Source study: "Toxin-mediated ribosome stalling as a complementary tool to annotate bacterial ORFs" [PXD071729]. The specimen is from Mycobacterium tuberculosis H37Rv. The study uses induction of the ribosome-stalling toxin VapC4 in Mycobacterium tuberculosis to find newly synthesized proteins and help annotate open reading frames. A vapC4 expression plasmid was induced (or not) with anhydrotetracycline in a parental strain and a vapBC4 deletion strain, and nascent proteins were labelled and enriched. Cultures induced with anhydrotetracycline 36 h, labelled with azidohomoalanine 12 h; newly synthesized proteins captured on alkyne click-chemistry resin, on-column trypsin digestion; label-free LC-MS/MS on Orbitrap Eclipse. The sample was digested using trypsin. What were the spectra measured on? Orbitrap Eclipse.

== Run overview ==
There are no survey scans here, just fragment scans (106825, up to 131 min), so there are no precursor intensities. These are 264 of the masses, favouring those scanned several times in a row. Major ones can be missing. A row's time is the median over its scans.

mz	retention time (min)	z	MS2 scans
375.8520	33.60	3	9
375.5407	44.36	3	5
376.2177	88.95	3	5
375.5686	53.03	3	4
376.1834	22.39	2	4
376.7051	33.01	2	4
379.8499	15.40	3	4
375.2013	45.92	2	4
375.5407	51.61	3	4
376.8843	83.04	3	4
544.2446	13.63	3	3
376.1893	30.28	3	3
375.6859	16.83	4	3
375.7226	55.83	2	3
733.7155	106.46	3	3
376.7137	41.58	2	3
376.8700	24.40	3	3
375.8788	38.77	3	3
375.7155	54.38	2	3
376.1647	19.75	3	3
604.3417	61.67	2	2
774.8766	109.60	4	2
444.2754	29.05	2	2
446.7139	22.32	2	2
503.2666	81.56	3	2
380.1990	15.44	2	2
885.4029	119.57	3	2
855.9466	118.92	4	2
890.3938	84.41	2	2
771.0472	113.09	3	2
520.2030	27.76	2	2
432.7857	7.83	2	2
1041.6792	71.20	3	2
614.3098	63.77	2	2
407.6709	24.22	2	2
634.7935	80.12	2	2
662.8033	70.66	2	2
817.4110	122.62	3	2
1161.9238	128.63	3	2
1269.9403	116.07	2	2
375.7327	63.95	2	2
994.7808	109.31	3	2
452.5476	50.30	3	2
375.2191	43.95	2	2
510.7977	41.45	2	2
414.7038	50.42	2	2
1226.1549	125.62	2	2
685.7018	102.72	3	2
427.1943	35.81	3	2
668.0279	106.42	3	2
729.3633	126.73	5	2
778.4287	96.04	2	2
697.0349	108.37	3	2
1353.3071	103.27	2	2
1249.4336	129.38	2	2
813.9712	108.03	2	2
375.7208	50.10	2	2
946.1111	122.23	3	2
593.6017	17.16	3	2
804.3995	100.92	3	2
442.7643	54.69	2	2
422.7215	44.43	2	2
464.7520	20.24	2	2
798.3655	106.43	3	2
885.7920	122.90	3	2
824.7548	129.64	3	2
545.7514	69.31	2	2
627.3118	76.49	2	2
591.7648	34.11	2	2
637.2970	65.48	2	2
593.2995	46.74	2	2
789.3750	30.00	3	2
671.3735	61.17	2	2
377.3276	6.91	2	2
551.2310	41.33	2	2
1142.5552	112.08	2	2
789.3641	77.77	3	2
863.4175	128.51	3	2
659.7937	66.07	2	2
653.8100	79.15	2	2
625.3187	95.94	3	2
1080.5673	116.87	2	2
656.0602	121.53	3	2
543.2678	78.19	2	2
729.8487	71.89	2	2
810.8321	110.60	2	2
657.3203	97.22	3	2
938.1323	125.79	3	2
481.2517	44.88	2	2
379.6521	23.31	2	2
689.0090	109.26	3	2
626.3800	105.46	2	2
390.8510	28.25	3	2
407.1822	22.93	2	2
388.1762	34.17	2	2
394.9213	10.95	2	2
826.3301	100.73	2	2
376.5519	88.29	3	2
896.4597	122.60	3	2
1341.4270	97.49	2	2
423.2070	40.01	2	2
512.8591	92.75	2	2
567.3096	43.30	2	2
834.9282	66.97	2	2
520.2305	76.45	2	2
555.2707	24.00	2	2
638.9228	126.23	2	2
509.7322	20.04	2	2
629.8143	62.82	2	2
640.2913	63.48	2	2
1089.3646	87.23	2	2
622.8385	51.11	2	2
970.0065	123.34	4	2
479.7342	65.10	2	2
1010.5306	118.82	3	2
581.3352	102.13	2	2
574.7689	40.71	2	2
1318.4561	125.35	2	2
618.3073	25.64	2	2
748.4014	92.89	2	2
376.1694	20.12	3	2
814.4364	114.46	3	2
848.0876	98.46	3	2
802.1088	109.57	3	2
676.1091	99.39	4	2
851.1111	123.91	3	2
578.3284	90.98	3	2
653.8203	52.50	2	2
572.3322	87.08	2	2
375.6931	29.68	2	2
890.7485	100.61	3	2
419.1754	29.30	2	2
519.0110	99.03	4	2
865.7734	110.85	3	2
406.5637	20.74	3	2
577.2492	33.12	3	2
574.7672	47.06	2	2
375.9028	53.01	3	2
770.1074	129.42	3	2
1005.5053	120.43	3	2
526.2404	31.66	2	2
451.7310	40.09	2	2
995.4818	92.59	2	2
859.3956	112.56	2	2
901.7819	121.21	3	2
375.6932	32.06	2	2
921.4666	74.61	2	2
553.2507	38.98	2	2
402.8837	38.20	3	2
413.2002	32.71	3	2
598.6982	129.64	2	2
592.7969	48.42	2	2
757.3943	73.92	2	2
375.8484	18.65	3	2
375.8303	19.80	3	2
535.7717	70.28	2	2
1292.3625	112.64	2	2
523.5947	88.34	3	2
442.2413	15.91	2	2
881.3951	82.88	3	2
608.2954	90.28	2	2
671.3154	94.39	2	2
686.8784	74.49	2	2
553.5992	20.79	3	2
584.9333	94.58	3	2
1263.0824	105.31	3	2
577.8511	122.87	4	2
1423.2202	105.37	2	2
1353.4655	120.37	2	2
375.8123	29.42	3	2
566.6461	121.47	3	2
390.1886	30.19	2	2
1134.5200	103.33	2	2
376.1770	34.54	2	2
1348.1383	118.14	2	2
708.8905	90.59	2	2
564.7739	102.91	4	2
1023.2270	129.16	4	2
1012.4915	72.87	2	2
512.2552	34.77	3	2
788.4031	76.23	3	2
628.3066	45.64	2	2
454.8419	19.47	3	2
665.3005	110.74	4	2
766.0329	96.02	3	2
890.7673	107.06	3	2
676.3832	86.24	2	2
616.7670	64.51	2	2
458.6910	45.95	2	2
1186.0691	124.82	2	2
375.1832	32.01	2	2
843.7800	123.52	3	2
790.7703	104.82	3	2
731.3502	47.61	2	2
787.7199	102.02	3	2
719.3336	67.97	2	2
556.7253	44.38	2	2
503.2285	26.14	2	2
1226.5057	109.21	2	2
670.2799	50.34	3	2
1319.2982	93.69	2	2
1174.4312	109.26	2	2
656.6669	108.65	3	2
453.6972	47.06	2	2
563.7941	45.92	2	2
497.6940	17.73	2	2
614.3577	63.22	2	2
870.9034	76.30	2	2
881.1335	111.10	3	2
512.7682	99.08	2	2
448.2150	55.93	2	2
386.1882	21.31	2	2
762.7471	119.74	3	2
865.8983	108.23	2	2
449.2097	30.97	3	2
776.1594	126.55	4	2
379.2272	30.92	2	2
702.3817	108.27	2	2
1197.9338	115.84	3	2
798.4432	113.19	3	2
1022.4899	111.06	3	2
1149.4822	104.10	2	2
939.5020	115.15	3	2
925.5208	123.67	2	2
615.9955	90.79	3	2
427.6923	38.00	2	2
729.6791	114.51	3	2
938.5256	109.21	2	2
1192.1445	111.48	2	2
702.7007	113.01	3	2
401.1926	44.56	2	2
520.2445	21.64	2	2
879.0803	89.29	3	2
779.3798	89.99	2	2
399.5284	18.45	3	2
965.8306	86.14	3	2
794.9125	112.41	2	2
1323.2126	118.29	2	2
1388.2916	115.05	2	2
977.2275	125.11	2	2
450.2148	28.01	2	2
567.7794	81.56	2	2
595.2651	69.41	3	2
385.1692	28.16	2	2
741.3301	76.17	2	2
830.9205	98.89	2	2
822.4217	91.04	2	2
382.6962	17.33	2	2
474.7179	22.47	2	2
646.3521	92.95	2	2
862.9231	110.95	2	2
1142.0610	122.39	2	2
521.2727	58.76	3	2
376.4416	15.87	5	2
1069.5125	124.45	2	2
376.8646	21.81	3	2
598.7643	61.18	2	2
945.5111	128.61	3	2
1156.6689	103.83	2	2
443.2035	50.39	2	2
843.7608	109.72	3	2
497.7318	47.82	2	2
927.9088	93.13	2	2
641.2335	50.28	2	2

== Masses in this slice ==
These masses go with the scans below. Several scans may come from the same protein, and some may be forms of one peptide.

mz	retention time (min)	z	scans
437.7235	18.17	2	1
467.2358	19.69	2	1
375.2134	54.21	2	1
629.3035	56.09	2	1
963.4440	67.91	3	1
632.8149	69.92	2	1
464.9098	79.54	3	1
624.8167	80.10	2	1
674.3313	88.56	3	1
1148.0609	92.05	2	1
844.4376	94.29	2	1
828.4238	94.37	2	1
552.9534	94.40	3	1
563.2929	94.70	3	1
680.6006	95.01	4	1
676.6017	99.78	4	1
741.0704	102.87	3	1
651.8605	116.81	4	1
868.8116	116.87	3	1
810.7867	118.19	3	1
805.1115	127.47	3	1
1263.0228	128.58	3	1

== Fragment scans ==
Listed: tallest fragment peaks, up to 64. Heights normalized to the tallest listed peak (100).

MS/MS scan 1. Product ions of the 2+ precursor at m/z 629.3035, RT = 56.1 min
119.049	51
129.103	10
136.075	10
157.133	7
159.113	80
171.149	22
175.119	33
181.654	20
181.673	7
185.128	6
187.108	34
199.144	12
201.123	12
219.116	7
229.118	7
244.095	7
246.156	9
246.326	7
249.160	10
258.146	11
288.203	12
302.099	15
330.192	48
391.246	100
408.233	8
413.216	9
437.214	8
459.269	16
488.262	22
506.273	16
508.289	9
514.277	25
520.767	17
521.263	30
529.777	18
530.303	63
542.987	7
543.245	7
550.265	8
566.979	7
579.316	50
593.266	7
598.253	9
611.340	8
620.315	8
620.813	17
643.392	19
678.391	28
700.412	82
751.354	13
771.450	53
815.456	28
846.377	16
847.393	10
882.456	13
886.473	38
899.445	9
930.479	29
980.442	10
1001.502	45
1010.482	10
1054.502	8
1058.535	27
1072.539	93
Matched peaks: no ion series assigned
Candidates, best first: not identified
Some peaks fit a peptide that may have been co-isolated: SVADDAGLAANVR, charge 2, m/z 629.82; its peaks: y1 175.119, b2 187.108, b3 258.146, y4 459.269, y5 530.303, y6 643.392, y7 700.412, y8 771.450, y9 886.473, y10 1001.502, y11 1072.539

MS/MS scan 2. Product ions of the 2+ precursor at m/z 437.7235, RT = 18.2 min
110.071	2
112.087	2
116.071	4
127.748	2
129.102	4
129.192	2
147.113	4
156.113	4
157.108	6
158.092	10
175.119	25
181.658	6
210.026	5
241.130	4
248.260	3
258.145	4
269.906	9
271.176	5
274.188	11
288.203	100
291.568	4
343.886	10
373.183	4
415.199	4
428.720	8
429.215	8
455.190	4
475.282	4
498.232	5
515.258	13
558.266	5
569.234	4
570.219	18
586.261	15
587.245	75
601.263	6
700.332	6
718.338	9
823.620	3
Matched peaks: {"y1": 175.119, "y2": 288.203, "y6": 718.338, "b3": 415.199, "b5": 587.245, "b6": 700.332, "y1-H2O": 157.108, "y1-NH3": 158.092, "y2-NH3": 271.176, "b4-NH3": 455.190, "b5-H2O": 569.234, "b5-NH3": 570.219, "prec-H2O^2+": 428.720, "prec-NH3^2+": 429.215, "immonium R-NH3": 112.087}
Candidates, best first:
1. REEGDLR | 0.70

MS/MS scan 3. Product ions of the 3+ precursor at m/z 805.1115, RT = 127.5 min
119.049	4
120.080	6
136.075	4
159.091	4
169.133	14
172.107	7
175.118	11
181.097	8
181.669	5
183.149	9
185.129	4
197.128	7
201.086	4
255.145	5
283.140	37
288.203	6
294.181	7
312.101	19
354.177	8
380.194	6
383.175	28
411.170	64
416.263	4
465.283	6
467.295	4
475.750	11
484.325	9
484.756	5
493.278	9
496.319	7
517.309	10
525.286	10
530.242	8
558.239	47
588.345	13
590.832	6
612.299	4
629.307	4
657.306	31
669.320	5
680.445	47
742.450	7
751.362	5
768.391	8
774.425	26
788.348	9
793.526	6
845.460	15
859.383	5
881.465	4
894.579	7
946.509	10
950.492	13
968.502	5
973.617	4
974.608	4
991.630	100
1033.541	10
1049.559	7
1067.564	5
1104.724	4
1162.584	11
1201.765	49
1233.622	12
Matched peaks: {"y1": 175.118, "y2": 288.203, "y4": 484.325, "y6": 680.445, "y7": 793.526, "y8": 894.579, "y9": 991.630, "y9^2+": 496.319, "y10": 1104.724, "y11": 1201.765, "y14^2+": 742.450, "b3": 312.101, "b4": 411.170, "b5": 558.239, "b6": 657.306, "b7": 788.348, "b8": 859.383, "y4-NH3": 467.295, "y9-H2O": 973.617, "y9-NH3": 974.608, "a4": 383.175, "a5": 530.242, "a6": 629.307, "internal PV-CO": 169.133, "internal PV": 197.128, "internal PGQ": 283.140, "internal PVP": 294.181, "internal APGQ": 354.177, "internal PGQP": 380.194, "internal PGQPL": 493.278, "immonium F": 120.080}
Candidates, best first:
1. C[Pyro-carbamidomethyl]APVFVMAAPGQPLPTLPVPVLR | 0.70

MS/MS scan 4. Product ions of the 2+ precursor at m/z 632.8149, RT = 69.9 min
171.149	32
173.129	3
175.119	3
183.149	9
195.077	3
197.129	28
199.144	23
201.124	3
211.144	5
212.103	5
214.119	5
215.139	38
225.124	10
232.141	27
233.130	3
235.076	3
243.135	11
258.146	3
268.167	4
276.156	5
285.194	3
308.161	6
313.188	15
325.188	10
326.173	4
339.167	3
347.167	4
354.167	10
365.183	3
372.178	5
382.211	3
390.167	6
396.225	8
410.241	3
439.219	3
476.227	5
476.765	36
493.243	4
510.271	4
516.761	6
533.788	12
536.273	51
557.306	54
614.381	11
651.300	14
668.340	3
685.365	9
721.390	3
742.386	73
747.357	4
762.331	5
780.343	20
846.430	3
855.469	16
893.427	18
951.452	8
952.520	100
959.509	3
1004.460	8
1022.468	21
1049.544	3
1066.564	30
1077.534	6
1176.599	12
Matched peaks: {"y1": 175.119, "y7": 747.357, "y8": 846.430, "y9": 959.509, "b2": 235.076, "y6-NH3^2+": 308.161, "y7-H2O^2+": 365.183}
Candidates, best first:
1. M[Oxidation]SALVDASDALR | 0.90
Looks chimeric with: VVNPLGQPIDGR, charge 2, m/z 632.85; its peaks: b2 199.144, y2 232.141, b3 313.188, y3 347.167, b4 410.241, y5 557.306, y6 685.365, y7 742.386, y8 855.469, y9 952.520, y10 1066.564

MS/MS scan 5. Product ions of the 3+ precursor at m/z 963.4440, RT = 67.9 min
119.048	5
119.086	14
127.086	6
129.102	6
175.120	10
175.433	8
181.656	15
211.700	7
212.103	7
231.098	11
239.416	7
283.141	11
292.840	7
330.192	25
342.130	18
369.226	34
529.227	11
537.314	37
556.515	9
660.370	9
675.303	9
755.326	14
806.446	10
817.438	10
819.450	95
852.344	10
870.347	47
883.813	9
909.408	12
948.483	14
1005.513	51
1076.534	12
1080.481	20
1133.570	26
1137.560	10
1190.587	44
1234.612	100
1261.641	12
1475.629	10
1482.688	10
Matched peaks: {"y1": 175.120, "y3": 369.226, "y5": 537.314, "y8": 819.450, "y9": 948.483, "y10": 1005.513, "y11": 1076.534, "y12": 1133.570, "y13": 1190.587, "y14": 1261.641, "b3": 342.130, "b8": 755.326, "b9": 870.347, "b11": 1080.481, "b9-H2O": 852.344, "internal PN": 212.103, "internal TE": 231.098, "internal PNA": 283.141, "internal PTGSAD": 529.227}
Candidates, best first:
1. PDEPTGSADPLTSTEEAGGAGEPNAPAPPR | 0.90

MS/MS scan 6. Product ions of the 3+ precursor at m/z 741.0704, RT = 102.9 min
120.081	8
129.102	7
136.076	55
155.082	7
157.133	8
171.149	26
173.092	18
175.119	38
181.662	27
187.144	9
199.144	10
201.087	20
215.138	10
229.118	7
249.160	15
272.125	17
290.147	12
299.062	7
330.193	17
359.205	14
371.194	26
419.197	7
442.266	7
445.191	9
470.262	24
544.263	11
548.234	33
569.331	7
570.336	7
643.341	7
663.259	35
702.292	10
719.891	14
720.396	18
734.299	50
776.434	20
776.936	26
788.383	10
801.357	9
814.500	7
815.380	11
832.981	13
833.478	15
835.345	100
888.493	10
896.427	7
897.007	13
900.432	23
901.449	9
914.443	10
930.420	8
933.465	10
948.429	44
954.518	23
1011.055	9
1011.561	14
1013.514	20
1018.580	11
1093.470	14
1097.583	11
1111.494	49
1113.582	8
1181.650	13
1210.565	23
Matched peaks: {"y1": 175.119, "y2": 290.147, "y7": 788.383, "y10": 1097.583, "y13^2+": 719.891, "y14^2+": 776.434, "y15^2+": 832.981, "y16^2+": 897.007, "y17^2+": 954.518, "y18^2+": 1011.055, "b2": 201.087, "y16-NH3^2+": 888.493, "a2": 173.092, "y13^2+ isotope": 720.396, "y14^2+ isotope": 776.936, "y15^2+ isotope": 833.478, "y18^2+ isotope": 1011.561}
Candidates, best first:
1. AELDQLIANRPVIAAEINDR | 0.99
Looks chimeric with: VVDGVVSDEIVYLTADEEDR, charge 3, m/z 741.70; its peaks: b2 199.144, b4 371.194, b5 470.262, y4 548.234, b6 569.331, y5 663.259, y6 734.299, y7 835.345, b9 900.432, y8 948.429, b10 1013.514, y9 1111.494, y10 1210.565

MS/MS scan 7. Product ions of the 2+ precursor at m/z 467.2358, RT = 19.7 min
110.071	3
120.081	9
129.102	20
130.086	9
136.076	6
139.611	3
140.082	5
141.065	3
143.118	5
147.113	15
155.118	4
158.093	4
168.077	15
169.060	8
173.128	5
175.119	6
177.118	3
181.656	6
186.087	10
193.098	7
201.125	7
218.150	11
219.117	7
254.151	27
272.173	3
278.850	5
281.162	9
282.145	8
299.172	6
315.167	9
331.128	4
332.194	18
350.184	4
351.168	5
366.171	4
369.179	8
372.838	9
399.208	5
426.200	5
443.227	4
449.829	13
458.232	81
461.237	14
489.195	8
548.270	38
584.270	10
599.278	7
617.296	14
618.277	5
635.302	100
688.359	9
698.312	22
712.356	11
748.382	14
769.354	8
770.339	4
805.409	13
Matched peaks: {"y1": 147.113, "y2": 218.150, "y3": 332.194, "y4": 461.237, "y5": 548.270, "y6": 635.302, "y7": 748.382, "y8": 805.409, "b2": 186.087, "b3": 299.172, "y1-H2O": 129.102, "y1-NH3": 130.086, "y2-NH3": 201.125, "y3-NH3": 315.167, "y4-H2O": 443.227, "y6-H2O": 617.296, "y6-NH3": 618.277, "b2-H2O": 168.077, "b2-NH3": 169.060, "b3-H2O": 281.162, "b3-NH3": 282.145, "b4-NH3": 369.179, "b6-H2O": 584.270, "b7-H2O": 698.312, "b8-H2O": 769.354, "b8-NH3": 770.339, "a2": 158.093, "prec-H2O^2+": 458.232, "internal SEN": 331.128}
Candidates, best first:
1. QGISSENAK | 0.99

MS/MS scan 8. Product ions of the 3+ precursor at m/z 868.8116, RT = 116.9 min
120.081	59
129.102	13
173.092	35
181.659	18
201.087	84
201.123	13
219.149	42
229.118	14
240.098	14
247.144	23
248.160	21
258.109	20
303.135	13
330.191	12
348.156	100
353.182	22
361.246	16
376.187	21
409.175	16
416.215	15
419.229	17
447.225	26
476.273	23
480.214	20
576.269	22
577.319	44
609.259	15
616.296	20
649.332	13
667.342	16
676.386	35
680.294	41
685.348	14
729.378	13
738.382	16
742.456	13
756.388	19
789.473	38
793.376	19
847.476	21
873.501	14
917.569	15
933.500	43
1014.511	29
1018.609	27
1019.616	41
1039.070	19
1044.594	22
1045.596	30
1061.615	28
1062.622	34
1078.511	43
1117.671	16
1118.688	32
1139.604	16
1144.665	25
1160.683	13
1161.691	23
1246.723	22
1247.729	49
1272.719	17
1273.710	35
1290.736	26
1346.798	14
Matched peaks: {"y7": 742.456, "y8": 873.501, "y10": 1139.604, "y12^2+": 676.386, "y18^2+": 933.500, "b4": 416.215}
Candidates, best first:
1. DKATLPLPGGTTTLVEHMVGILGQR | 0.90
Looks chimeric with: EQIAATAAISAGDQSIGDLIAEAM[Oxidation]DK, charge 3, m/z 869.09; its peaks: b2 258.109, y3 409.175, y4 480.214, y5 609.259, y6 680.294, b8 756.388, y7 793.376, y10 1078.511

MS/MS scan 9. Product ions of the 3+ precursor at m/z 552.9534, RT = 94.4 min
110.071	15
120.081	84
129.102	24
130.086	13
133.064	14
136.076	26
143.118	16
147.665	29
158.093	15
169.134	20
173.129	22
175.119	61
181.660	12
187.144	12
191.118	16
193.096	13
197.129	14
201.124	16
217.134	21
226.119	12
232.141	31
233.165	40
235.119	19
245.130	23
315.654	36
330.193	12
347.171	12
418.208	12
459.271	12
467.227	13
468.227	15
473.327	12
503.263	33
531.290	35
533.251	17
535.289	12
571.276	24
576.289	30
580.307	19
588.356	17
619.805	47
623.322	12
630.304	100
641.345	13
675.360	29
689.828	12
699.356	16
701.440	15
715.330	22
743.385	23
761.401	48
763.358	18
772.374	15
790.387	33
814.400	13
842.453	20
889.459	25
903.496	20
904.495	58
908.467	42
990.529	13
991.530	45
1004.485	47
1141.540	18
Matched peaks: {"y1": 175.119, "y2": 232.141, "y3": 347.171, "y4": 533.251, "y5": 630.304, "y5^2+": 315.654, "y6": 743.385, "y7": 842.453, "b7": 715.330, "b8": 814.400, "y1-NH3": 158.093, "y11-H2O^2+": 619.805, "a2": 143.118}
Candidates, best first:
1. AVQTDAEVVLPWDGR selected as M+1 | 0.99

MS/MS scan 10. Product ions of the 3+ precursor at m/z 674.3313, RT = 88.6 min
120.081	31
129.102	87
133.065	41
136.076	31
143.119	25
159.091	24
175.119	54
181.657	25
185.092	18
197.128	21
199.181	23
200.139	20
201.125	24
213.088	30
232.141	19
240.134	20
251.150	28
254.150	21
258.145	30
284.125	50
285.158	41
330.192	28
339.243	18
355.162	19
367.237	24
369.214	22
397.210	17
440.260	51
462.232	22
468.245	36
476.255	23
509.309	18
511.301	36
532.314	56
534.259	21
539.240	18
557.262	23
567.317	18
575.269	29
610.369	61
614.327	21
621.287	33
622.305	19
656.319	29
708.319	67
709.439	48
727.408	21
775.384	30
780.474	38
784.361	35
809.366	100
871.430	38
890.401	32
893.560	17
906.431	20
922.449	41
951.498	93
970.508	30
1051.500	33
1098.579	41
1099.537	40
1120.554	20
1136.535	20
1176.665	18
Matched peaks: {"y1": 175.119, "y4": 534.259, "y5": 621.287, "y6": 708.319, "y7": 809.366, "y8": 922.449, "y9": 1051.500, "b8": 871.430, "b9": 970.508, "b10": 1099.537, "immonium W": 159.091}
Candidates, best first:
1. IAWKGDEAVELTSSTEER | 0.90
Looks chimeric with: AVPDALAVVAPPAR, charge 2, m/z 673.89; its peaks: y4 440.260, y5 511.301, b6 567.317, y6 610.369, y7 709.439, y8 780.474, y9 893.560

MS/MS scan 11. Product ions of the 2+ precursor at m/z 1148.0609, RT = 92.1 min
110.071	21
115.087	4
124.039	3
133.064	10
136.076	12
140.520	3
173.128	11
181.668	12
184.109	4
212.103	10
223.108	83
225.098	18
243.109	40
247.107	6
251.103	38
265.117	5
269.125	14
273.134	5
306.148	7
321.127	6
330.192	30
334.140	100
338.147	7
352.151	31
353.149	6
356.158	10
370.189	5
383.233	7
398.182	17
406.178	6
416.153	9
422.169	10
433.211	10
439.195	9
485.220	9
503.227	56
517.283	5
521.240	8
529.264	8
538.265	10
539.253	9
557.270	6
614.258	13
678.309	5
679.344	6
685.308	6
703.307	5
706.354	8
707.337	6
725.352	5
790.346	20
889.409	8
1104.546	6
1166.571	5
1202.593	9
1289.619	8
Matched peaks: {"y2": 243.109, "y3": 406.178, "y4": 503.227, "y6": 703.307, "y7": 790.346, "y8": 889.409, "y21^2+": 1104.546, "b2": 251.103, "b3": 352.151, "y2-H2O": 225.098, "y4-H2O": 485.220, "y5-H2O": 614.258, "b3-H2O": 334.140, "b4-H2O": 433.211, "a2": 223.108, "internal PN-CO": 184.109, "internal PN": 212.103, "internal YT-H2O": 247.107, "internal YT": 265.117, "internal PNG": 269.125, "internal PNGS": 356.158, "internal PYH": 398.182, "immonium H": 110.071, "immonium Y": 136.076}
Candidates, best first:
1. SYTVPNGSTVSVTLVSAEPYHS | 0.99

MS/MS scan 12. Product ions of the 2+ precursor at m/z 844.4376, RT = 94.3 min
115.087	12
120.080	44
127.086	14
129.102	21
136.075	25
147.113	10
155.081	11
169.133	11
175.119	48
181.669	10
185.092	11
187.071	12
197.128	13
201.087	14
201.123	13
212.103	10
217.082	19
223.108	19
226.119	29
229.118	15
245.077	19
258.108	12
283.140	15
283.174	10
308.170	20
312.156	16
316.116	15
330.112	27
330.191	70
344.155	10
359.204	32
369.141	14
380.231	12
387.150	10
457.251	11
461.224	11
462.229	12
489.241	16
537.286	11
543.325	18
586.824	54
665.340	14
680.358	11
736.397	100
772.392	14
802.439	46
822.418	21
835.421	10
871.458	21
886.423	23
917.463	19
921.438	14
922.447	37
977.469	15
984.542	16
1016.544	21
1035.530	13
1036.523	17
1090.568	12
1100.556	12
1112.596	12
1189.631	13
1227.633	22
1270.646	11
Matched peaks: {"y1": 175.119, "y5": 489.241, "y8": 802.439, "y9": 917.463, "y10": 1016.544, "y11^2+": 586.824, "y14^2+": 736.397, "b2": 217.082, "b8": 886.423, "b10": 1100.556, "y3-NH3": 344.155, "y12-NH3": 1270.646, "b3-H2O": 312.156, "prec-H2O^2+": 835.421}
Candidates, best first:
1. TDLADRVDTLVGAGER | 0.99
Looks chimeric with: EGAEIVISDIDEATVK, charge 2, m/z 844.93; its peaks: y1 147.113, b2 187.071, b3 258.108, b4 387.150, y10 1090.568, y11 1189.631

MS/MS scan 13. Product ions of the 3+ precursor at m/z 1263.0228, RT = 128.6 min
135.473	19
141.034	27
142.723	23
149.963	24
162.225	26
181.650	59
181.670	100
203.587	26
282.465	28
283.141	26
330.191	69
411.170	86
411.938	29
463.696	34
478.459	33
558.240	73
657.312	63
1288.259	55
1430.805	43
Matched peaks: {"y25^2+": 1288.259, "b4": 411.170, "b5": 558.240, "b6": 657.312, "internal PGQ": 283.141}
Candidates, best first:
1. C[Pyro-carbamidomethyl]APVFVMAAPGQPLPTLPVPVLRDELPGLGPLPATGR | 0.35

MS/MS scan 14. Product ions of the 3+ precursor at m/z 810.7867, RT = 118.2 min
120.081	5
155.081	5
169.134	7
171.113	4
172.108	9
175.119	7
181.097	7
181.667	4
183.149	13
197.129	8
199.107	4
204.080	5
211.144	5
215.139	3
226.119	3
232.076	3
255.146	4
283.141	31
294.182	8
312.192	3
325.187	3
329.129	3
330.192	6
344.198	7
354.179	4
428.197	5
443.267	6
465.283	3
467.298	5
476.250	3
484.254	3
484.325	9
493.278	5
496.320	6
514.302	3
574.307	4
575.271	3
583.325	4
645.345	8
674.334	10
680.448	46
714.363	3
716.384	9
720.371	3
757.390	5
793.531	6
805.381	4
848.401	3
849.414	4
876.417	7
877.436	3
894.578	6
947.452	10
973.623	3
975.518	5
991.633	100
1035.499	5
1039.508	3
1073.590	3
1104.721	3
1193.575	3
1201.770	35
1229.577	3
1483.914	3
Matched peaks: {"y1": 175.119, "y4": 484.325, "y6": 680.448, "y7": 793.531, "y8": 894.578, "y9": 991.633, "y9^2+": 496.320, "y10": 1104.721, "y11": 1201.770, "y14": 1483.914, "b2": 232.076, "b3": 329.129, "b4": 428.197, "b5": 575.271, "b6": 674.334, "b7": 805.381, "b8": 876.417, "b9": 947.452, "b12": 1229.577, "y4-NH3": 467.298, "y9-H2O": 973.623, "a2": 204.080, "internal PG": 155.081, "internal PV-CO": 169.134, "internal PT-CO": 171.113, "internal PT-H2O": 181.097, "internal PL-CO": 183.149, "internal PV": 197.129, "internal PT": 199.107, "internal PL": 211.144, "internal TL": 215.139, "internal QP": 226.119, "internal PGQ": 283.141, "internal PVP": 294.182, "internal LPT": 312.192, "internal PVF": 344.198, "internal APGQ": 354.179, "internal PVFV": 443.267, "internal PGQPL": 493.278, "internal PVFVM": 574.307, "internal PVFVMA": 645.345, "immonium F": 120.081}
Candidates, best first:
1. C[Carbamidomethyl]APVFVMAAPGQPLPTLPVPVLR | 0.99

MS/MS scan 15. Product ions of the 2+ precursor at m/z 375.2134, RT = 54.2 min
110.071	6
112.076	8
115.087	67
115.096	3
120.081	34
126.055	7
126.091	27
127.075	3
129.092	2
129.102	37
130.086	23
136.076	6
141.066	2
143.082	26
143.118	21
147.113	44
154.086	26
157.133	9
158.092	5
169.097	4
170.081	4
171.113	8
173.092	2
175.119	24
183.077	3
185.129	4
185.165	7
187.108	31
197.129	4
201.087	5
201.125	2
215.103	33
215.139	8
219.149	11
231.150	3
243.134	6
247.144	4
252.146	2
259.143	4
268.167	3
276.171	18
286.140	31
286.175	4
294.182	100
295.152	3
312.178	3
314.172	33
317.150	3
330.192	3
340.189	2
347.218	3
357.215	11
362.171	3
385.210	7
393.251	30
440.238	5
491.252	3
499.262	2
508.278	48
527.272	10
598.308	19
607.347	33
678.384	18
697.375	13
Matched peaks: {"y1": 147.113, "y2": 294.182, "y3": 393.251, "y4": 508.278, "y5": 607.347, "y6": 678.384, "b2": 143.082, "y1-H2O": 129.102, "y1-NH3": 130.086, "y2-H2O": 276.171, "y4-NH3": 491.252, "a2": 115.087, "internal AV-CO": 143.118, "internal AV": 171.113, "internal VD-CO": 187.108, "internal VD": 215.103, "internal VF-CO": 219.149, "internal VF": 247.144, "internal AVD": 286.140, "internal DVF": 362.171, "internal AVDV": 385.210, "immonium F": 120.081}
Candidates, best first:
1. AAVDVFK | 0.99
Looks chimeric with: IEAIVASGAHR, charge 3, m/z 375.21; its peaks: y1 175.119, b2 243.134, y2 312.178, b3 314.172, y4 440.238, y5 527.272, y6 598.308, y7 697.375

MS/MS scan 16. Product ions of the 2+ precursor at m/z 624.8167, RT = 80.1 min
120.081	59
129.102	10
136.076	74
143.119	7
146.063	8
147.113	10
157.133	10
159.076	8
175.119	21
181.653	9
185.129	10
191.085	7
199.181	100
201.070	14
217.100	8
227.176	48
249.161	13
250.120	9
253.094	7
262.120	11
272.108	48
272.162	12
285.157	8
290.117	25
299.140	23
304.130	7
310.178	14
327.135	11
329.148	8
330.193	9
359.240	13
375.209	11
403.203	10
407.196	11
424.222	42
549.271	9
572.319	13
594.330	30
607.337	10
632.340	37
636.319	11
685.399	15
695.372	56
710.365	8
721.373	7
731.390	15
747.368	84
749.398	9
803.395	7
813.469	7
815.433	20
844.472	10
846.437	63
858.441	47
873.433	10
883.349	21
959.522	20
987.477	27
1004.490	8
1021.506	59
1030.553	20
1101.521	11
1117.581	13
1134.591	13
Against scan 4, the neutral mass is about 16.00 Da lighter. Shared peaks include that scan's y1, y7, y8 and y9.
Matched peaks: {"y1": 175.119, "y3": 359.240, "y6": 632.340, "y7": 747.368, "y8": 846.437, "y9": 959.522, "y10": 1030.553, "y11": 1117.581, "b3": 290.117, "b4": 403.203, "b2-H2O": 201.070, "b3-H2O": 272.108, "a2": 191.085, "a3": 262.120, "a4": 375.209, "internal SAL": 272.162}
Candidates, best first:
1. MSALVDASDALR | 0.99
Looks chimeric with: ILYYTGINYK, charge 2, m/z 624.34; its peaks: y1 147.113, b2 227.176, y2 310.178, y3 424.222, y5 594.330, y6 695.372, y7 858.441, y8 1021.506, y9 1134.591

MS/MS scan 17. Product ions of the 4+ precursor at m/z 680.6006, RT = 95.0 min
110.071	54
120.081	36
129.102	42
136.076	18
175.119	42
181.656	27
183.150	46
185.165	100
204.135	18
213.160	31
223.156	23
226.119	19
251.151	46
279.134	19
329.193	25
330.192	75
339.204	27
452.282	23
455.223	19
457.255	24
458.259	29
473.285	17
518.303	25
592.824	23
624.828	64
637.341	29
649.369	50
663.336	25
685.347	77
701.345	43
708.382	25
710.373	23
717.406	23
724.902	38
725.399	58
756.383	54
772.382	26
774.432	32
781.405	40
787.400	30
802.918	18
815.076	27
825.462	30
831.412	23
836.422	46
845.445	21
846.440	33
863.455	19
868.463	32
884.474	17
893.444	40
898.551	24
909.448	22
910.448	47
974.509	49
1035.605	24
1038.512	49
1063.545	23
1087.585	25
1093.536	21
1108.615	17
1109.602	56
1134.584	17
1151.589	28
Matched peaks: {"y1": 175.119, "y3": 329.193, "y4": 457.255, "y6": 685.347, "y7": 756.383, "y8": 893.444, "y10": 1063.545, "y11": 1134.584, "y23^3+": 787.400, "y24^3+": 836.422, "b2": 213.160, "b7-CH4SO": 725.399, "a2": 185.165, "immonium H": 110.071}
Candidates, best first:
1. IVM[Oxidation]ADSRPLTNVNSAAGLHAPMQPGR | 0.90

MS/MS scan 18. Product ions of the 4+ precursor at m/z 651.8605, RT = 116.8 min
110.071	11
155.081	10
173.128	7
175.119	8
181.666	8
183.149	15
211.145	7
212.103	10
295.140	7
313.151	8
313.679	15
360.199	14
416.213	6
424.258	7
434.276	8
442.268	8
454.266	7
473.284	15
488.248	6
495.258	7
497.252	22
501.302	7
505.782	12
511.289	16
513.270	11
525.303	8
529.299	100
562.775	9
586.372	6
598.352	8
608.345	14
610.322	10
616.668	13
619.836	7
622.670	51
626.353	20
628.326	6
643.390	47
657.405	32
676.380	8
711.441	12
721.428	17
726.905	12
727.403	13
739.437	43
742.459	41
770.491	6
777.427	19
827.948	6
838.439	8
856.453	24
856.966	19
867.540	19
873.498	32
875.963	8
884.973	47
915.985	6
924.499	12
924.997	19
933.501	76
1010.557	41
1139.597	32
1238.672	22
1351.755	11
Same neutral mass as scan 8, at another charge and at about the same time. The peaks in common include scan 8's b4, y7, y8, y10, y12^2+ and y18^2+.
Matched peaks: {"y1": 175.119, "y3": 360.199, "y4": 473.284, "y5": 586.372, "y6": 643.390, "y7": 742.459, "y8": 873.498, "y9": 1010.557, "y9^2+": 505.782, "y10": 1139.597, "y11": 1238.672, "y11^2+": 619.836, "y12": 1351.755, "y12^2+": 676.380, "y13^2+": 726.905, "y14^2+": 777.427, "y15^2+": 827.948, "y17^2+": 884.973, "y18^2+": 933.501, "y18^3+": 622.670, "b4": 416.213, "b5": 529.299, "b6": 626.353, "b6^2+": 313.679, "b7": 739.437, "y17-H2O^2+": 875.963, "y18-H2O^2+": 924.499, "b5-H2O": 511.289, "b6-H2O": 608.345, "b7-H2O": 721.428, "a5": 501.302, "a6": 598.352, "a7": 711.441, "internal PG": 155.081, "internal LP-CO": 183.149, "internal LP": 211.145, "internal PGG": 212.103, "internal PGGT": 313.151, "immonium H": 110.071, "y13^2+ isotope": 727.403, "y18-H2O^2+ isotope": 924.997}
Candidates, best first:
1. DKATLPLPGGTTTLVEHMVGILGQR | 0.99

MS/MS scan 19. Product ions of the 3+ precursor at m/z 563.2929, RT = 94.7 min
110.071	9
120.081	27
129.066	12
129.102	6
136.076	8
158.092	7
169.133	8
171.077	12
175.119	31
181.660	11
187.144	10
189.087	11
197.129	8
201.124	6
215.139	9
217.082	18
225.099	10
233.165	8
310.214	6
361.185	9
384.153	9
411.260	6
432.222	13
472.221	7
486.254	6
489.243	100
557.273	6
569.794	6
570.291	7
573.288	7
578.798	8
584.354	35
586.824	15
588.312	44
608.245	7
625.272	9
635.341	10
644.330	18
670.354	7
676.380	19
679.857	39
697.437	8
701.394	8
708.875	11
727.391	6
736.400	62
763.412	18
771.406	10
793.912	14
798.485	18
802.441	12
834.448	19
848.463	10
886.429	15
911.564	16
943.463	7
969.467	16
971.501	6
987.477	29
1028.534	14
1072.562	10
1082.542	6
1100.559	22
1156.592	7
The same neutral mass as scan 12, at another charge and at about the same time. The peaks in common include that scan's b2, b8, b10, y1, y5, y8, y11^2+ and y14^2+.
Matched peaks: {"y1": 175.119, "y3": 361.185, "y4": 432.222, "y5": 489.243, "y6": 588.312, "y7": 701.394, "y8": 802.441, "y11^2+": 586.824, "y12^2+": 644.330, "y13^2+": 679.857, "y14^2+": 736.400, "y15^2+": 793.912, "b2": 217.082, "b7": 771.406, "b8": 886.429, "b9": 987.477, "b10": 1100.559, "y1-NH3": 158.092, "y5-NH3": 472.221, "y12-H2O^2+": 635.341, "y14-H2O^2+": 727.391, "b9-H2O": 969.467, "b10-H2O": 1082.542, "a2": 189.087, "a10": 1072.562, "internal GA": 129.066, "internal TL-CO": 187.144, "internal TL-H2O": 197.129, "internal TL": 215.139}
Candidates, best first:
1. TDLADRVDTLVGAGER | 0.99
Looks chimeric with: SHPGGGDQVFIQGHASPGIYAR, charge 4, m/z 563.53; its peaks: b2 225.099, b7 608.245, y6 676.380, y7 763.412, y8 834.448, y10 1028.534, y11 1156.592

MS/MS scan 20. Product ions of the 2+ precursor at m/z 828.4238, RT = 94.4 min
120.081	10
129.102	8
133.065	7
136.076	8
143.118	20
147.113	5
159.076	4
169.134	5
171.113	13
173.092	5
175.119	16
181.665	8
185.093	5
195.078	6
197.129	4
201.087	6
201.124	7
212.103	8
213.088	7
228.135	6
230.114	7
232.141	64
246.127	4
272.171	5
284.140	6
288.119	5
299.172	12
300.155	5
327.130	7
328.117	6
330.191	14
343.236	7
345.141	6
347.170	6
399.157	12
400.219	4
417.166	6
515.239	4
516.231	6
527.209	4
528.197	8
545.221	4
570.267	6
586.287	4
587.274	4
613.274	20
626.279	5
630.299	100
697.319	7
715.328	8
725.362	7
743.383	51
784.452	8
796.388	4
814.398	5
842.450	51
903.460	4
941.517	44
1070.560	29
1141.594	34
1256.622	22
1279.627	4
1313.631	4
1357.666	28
Matched peaks: {"y1": 175.119, "y2": 232.141, "y3": 347.170, "y5": 630.299, "y6": 743.383, "y7": 842.450, "y8": 941.517, "y9": 1070.560, "y10": 1141.594, "y11": 1256.622, "y12": 1357.666, "b2": 171.113, "b3": 299.172, "b4": 400.219, "b5": 515.239, "b6": 586.287, "b7": 715.328, "b8": 814.398, "y5-NH3": 613.274, "y6-H2O": 725.362, "b7-H2O": 697.319, "b8-H2O": 796.388, "a2": 143.118, "internal AE-CO": 173.092, "internal AE": 201.087, "internal QT-H2O": 212.103, "internal VQ": 228.135, "internal QT": 230.114, "internal PW": 284.140, "internal TDA": 288.119, "internal AEV": 300.155, "internal QTD-H2O": 327.130, "internal QTD": 345.141}
Candidates, best first:
1. AVQTDAEVVLPWDGR | 0.99

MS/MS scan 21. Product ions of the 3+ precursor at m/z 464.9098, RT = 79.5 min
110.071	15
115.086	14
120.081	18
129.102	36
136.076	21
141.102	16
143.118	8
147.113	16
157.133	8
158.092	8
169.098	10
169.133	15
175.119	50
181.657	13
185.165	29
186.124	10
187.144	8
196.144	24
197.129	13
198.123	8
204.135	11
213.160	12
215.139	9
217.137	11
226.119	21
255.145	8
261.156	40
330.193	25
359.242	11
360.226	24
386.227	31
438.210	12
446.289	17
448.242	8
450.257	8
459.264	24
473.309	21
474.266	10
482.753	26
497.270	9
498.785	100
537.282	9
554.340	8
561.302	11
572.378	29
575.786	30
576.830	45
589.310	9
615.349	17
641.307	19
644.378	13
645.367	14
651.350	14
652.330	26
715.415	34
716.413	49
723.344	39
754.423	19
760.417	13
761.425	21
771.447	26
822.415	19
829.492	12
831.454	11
Matched peaks: {"y1": 175.119, "y3": 359.242, "y4": 474.266, "y5": 561.302, "y1-NH3": 158.092}
Candidates, best first:
1. KM[Oxidation]SALVDASDALR | 0.90
Looks chimeric with: ATHQVDAVVLVGGK, charge 3, m/z 465.26; its peaks: y1 147.113, y2 204.135, y3 261.156, y4 360.226, b4 438.210, y5 473.309, b5 537.282, y6 572.378, b7 723.344, b8 822.415

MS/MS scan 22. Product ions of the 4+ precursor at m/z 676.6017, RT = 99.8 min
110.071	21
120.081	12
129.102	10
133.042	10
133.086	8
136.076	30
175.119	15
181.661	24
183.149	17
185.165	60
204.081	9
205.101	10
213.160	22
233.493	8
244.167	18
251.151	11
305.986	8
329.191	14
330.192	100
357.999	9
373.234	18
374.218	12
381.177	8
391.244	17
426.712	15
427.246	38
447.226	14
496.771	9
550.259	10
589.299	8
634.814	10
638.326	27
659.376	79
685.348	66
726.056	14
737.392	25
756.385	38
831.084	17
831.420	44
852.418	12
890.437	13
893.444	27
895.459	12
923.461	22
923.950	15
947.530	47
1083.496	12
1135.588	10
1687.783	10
Against scan 17, this peptide measures about 16.00 Da lighter. Shared peaks include that scan's b2, y1, y3, y6, y7 and y8. Moved by the same mass, divided by the ion's charge: scan 17's y24^3+ to 831.084.
Matched peaks: {"y1": 175.119, "y3": 329.191, "y6": 685.348, "y7": 756.385, "y8": 893.444, "y8^2+": 447.226, "y24^3+": 831.084, "b2": 213.160, "y17-NH3^2+": 852.418, "a2": 185.165, "immonium H": 110.071, "y24^3+ isotope": 831.420}
Candidates, best first:
1. IVMADSRPLTNVNSAAGLHAPMQPGR | 0.60

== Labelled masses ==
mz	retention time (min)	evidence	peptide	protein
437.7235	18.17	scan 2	REEGDLR (uncertain)	greA, if the peptide is right
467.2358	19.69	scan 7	QGISSENAK	Rv0566c
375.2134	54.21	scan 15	AAVDVFK	Rv0566c
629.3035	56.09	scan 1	unlabelled	-
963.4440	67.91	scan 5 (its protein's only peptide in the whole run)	PDEPTGSADPLTSTEEAGGAGEPNAPAPPR	lspA (rests on one peptide)
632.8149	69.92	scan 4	M[Oxidation]SALVDASDALR	mobA
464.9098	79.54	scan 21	KM[Oxidation]SALVDASDALR	mobA
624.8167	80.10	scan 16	MSALVDASDALR	mobA
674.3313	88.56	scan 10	IAWKGDEAVELTSSTEER	Rv0566c
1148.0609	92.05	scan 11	SYTVPNGSTVSVTLVSAEPYHS	greA
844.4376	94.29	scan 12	TDLADRVDTLVGAGER	mobA
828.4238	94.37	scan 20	AVQTDAEVVLPWDGR	mobA
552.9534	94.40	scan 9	AVQTDAEVVLPWDGR selected as M+1	mobA
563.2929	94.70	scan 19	TDLADRVDTLVGAGER	mobA
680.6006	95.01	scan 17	IVM[Oxidation]ADSRPLTNVNSAAGLHAPMQPGR	mobA
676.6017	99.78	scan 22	IVMADSRPLTNVNSAAGLHAPMQPGR (uncertain)	mobA, if the peptide is right
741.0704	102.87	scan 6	AELDQLIANRPVIAAEINDR	greA
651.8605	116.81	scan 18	DKATLPLPGGTTTLVEHMVGILGQR	mobA
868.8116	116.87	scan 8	DKATLPLPGGTTTLVEHMVGILGQR	mobA
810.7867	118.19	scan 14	C[Carbamidomethyl]APVFVMAAPGQPLPTLPVPVLR	mobA
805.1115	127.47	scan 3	C[Pyro-carbamidomethyl]APVFVMAAPGQPLPTLPVPVLR (uncertain)	mobA, if the peptide is right
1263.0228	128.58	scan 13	C[Pyro-carbamidomethyl]APVFVMAAPGQPLPTLPVPVLRDELPGLGPLPATGR (only a guess)	mobA, if the peptide is right

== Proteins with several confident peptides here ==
- Scans 4, 8, 9, 12, 14, 16, 17, 18, 19, 20 and 21: 7 peptides of Probable molybdenum cofactor guanylyltransferase (mobA, P9WJQ9). These scans cover residues 27-74, 123-137 and 147-201 of its 201 residues. Scans 3, 13 and 22 may belong here too.
- Scans 6 and 11: 2 peptides of Transcription elongation factor GreA (greA, P9WMT9). These scans cover residues 19-38 and 143-164 of its 164 residues. Scan 2 may belong here too.
- Scans 7, 10 and 15: 3 peptides of Nucleotide-binding protein Rv0566c (Rv0566c, P9WFK9). These scans cover residues 41-58, 61-67 and 100-108 of its 163 residues.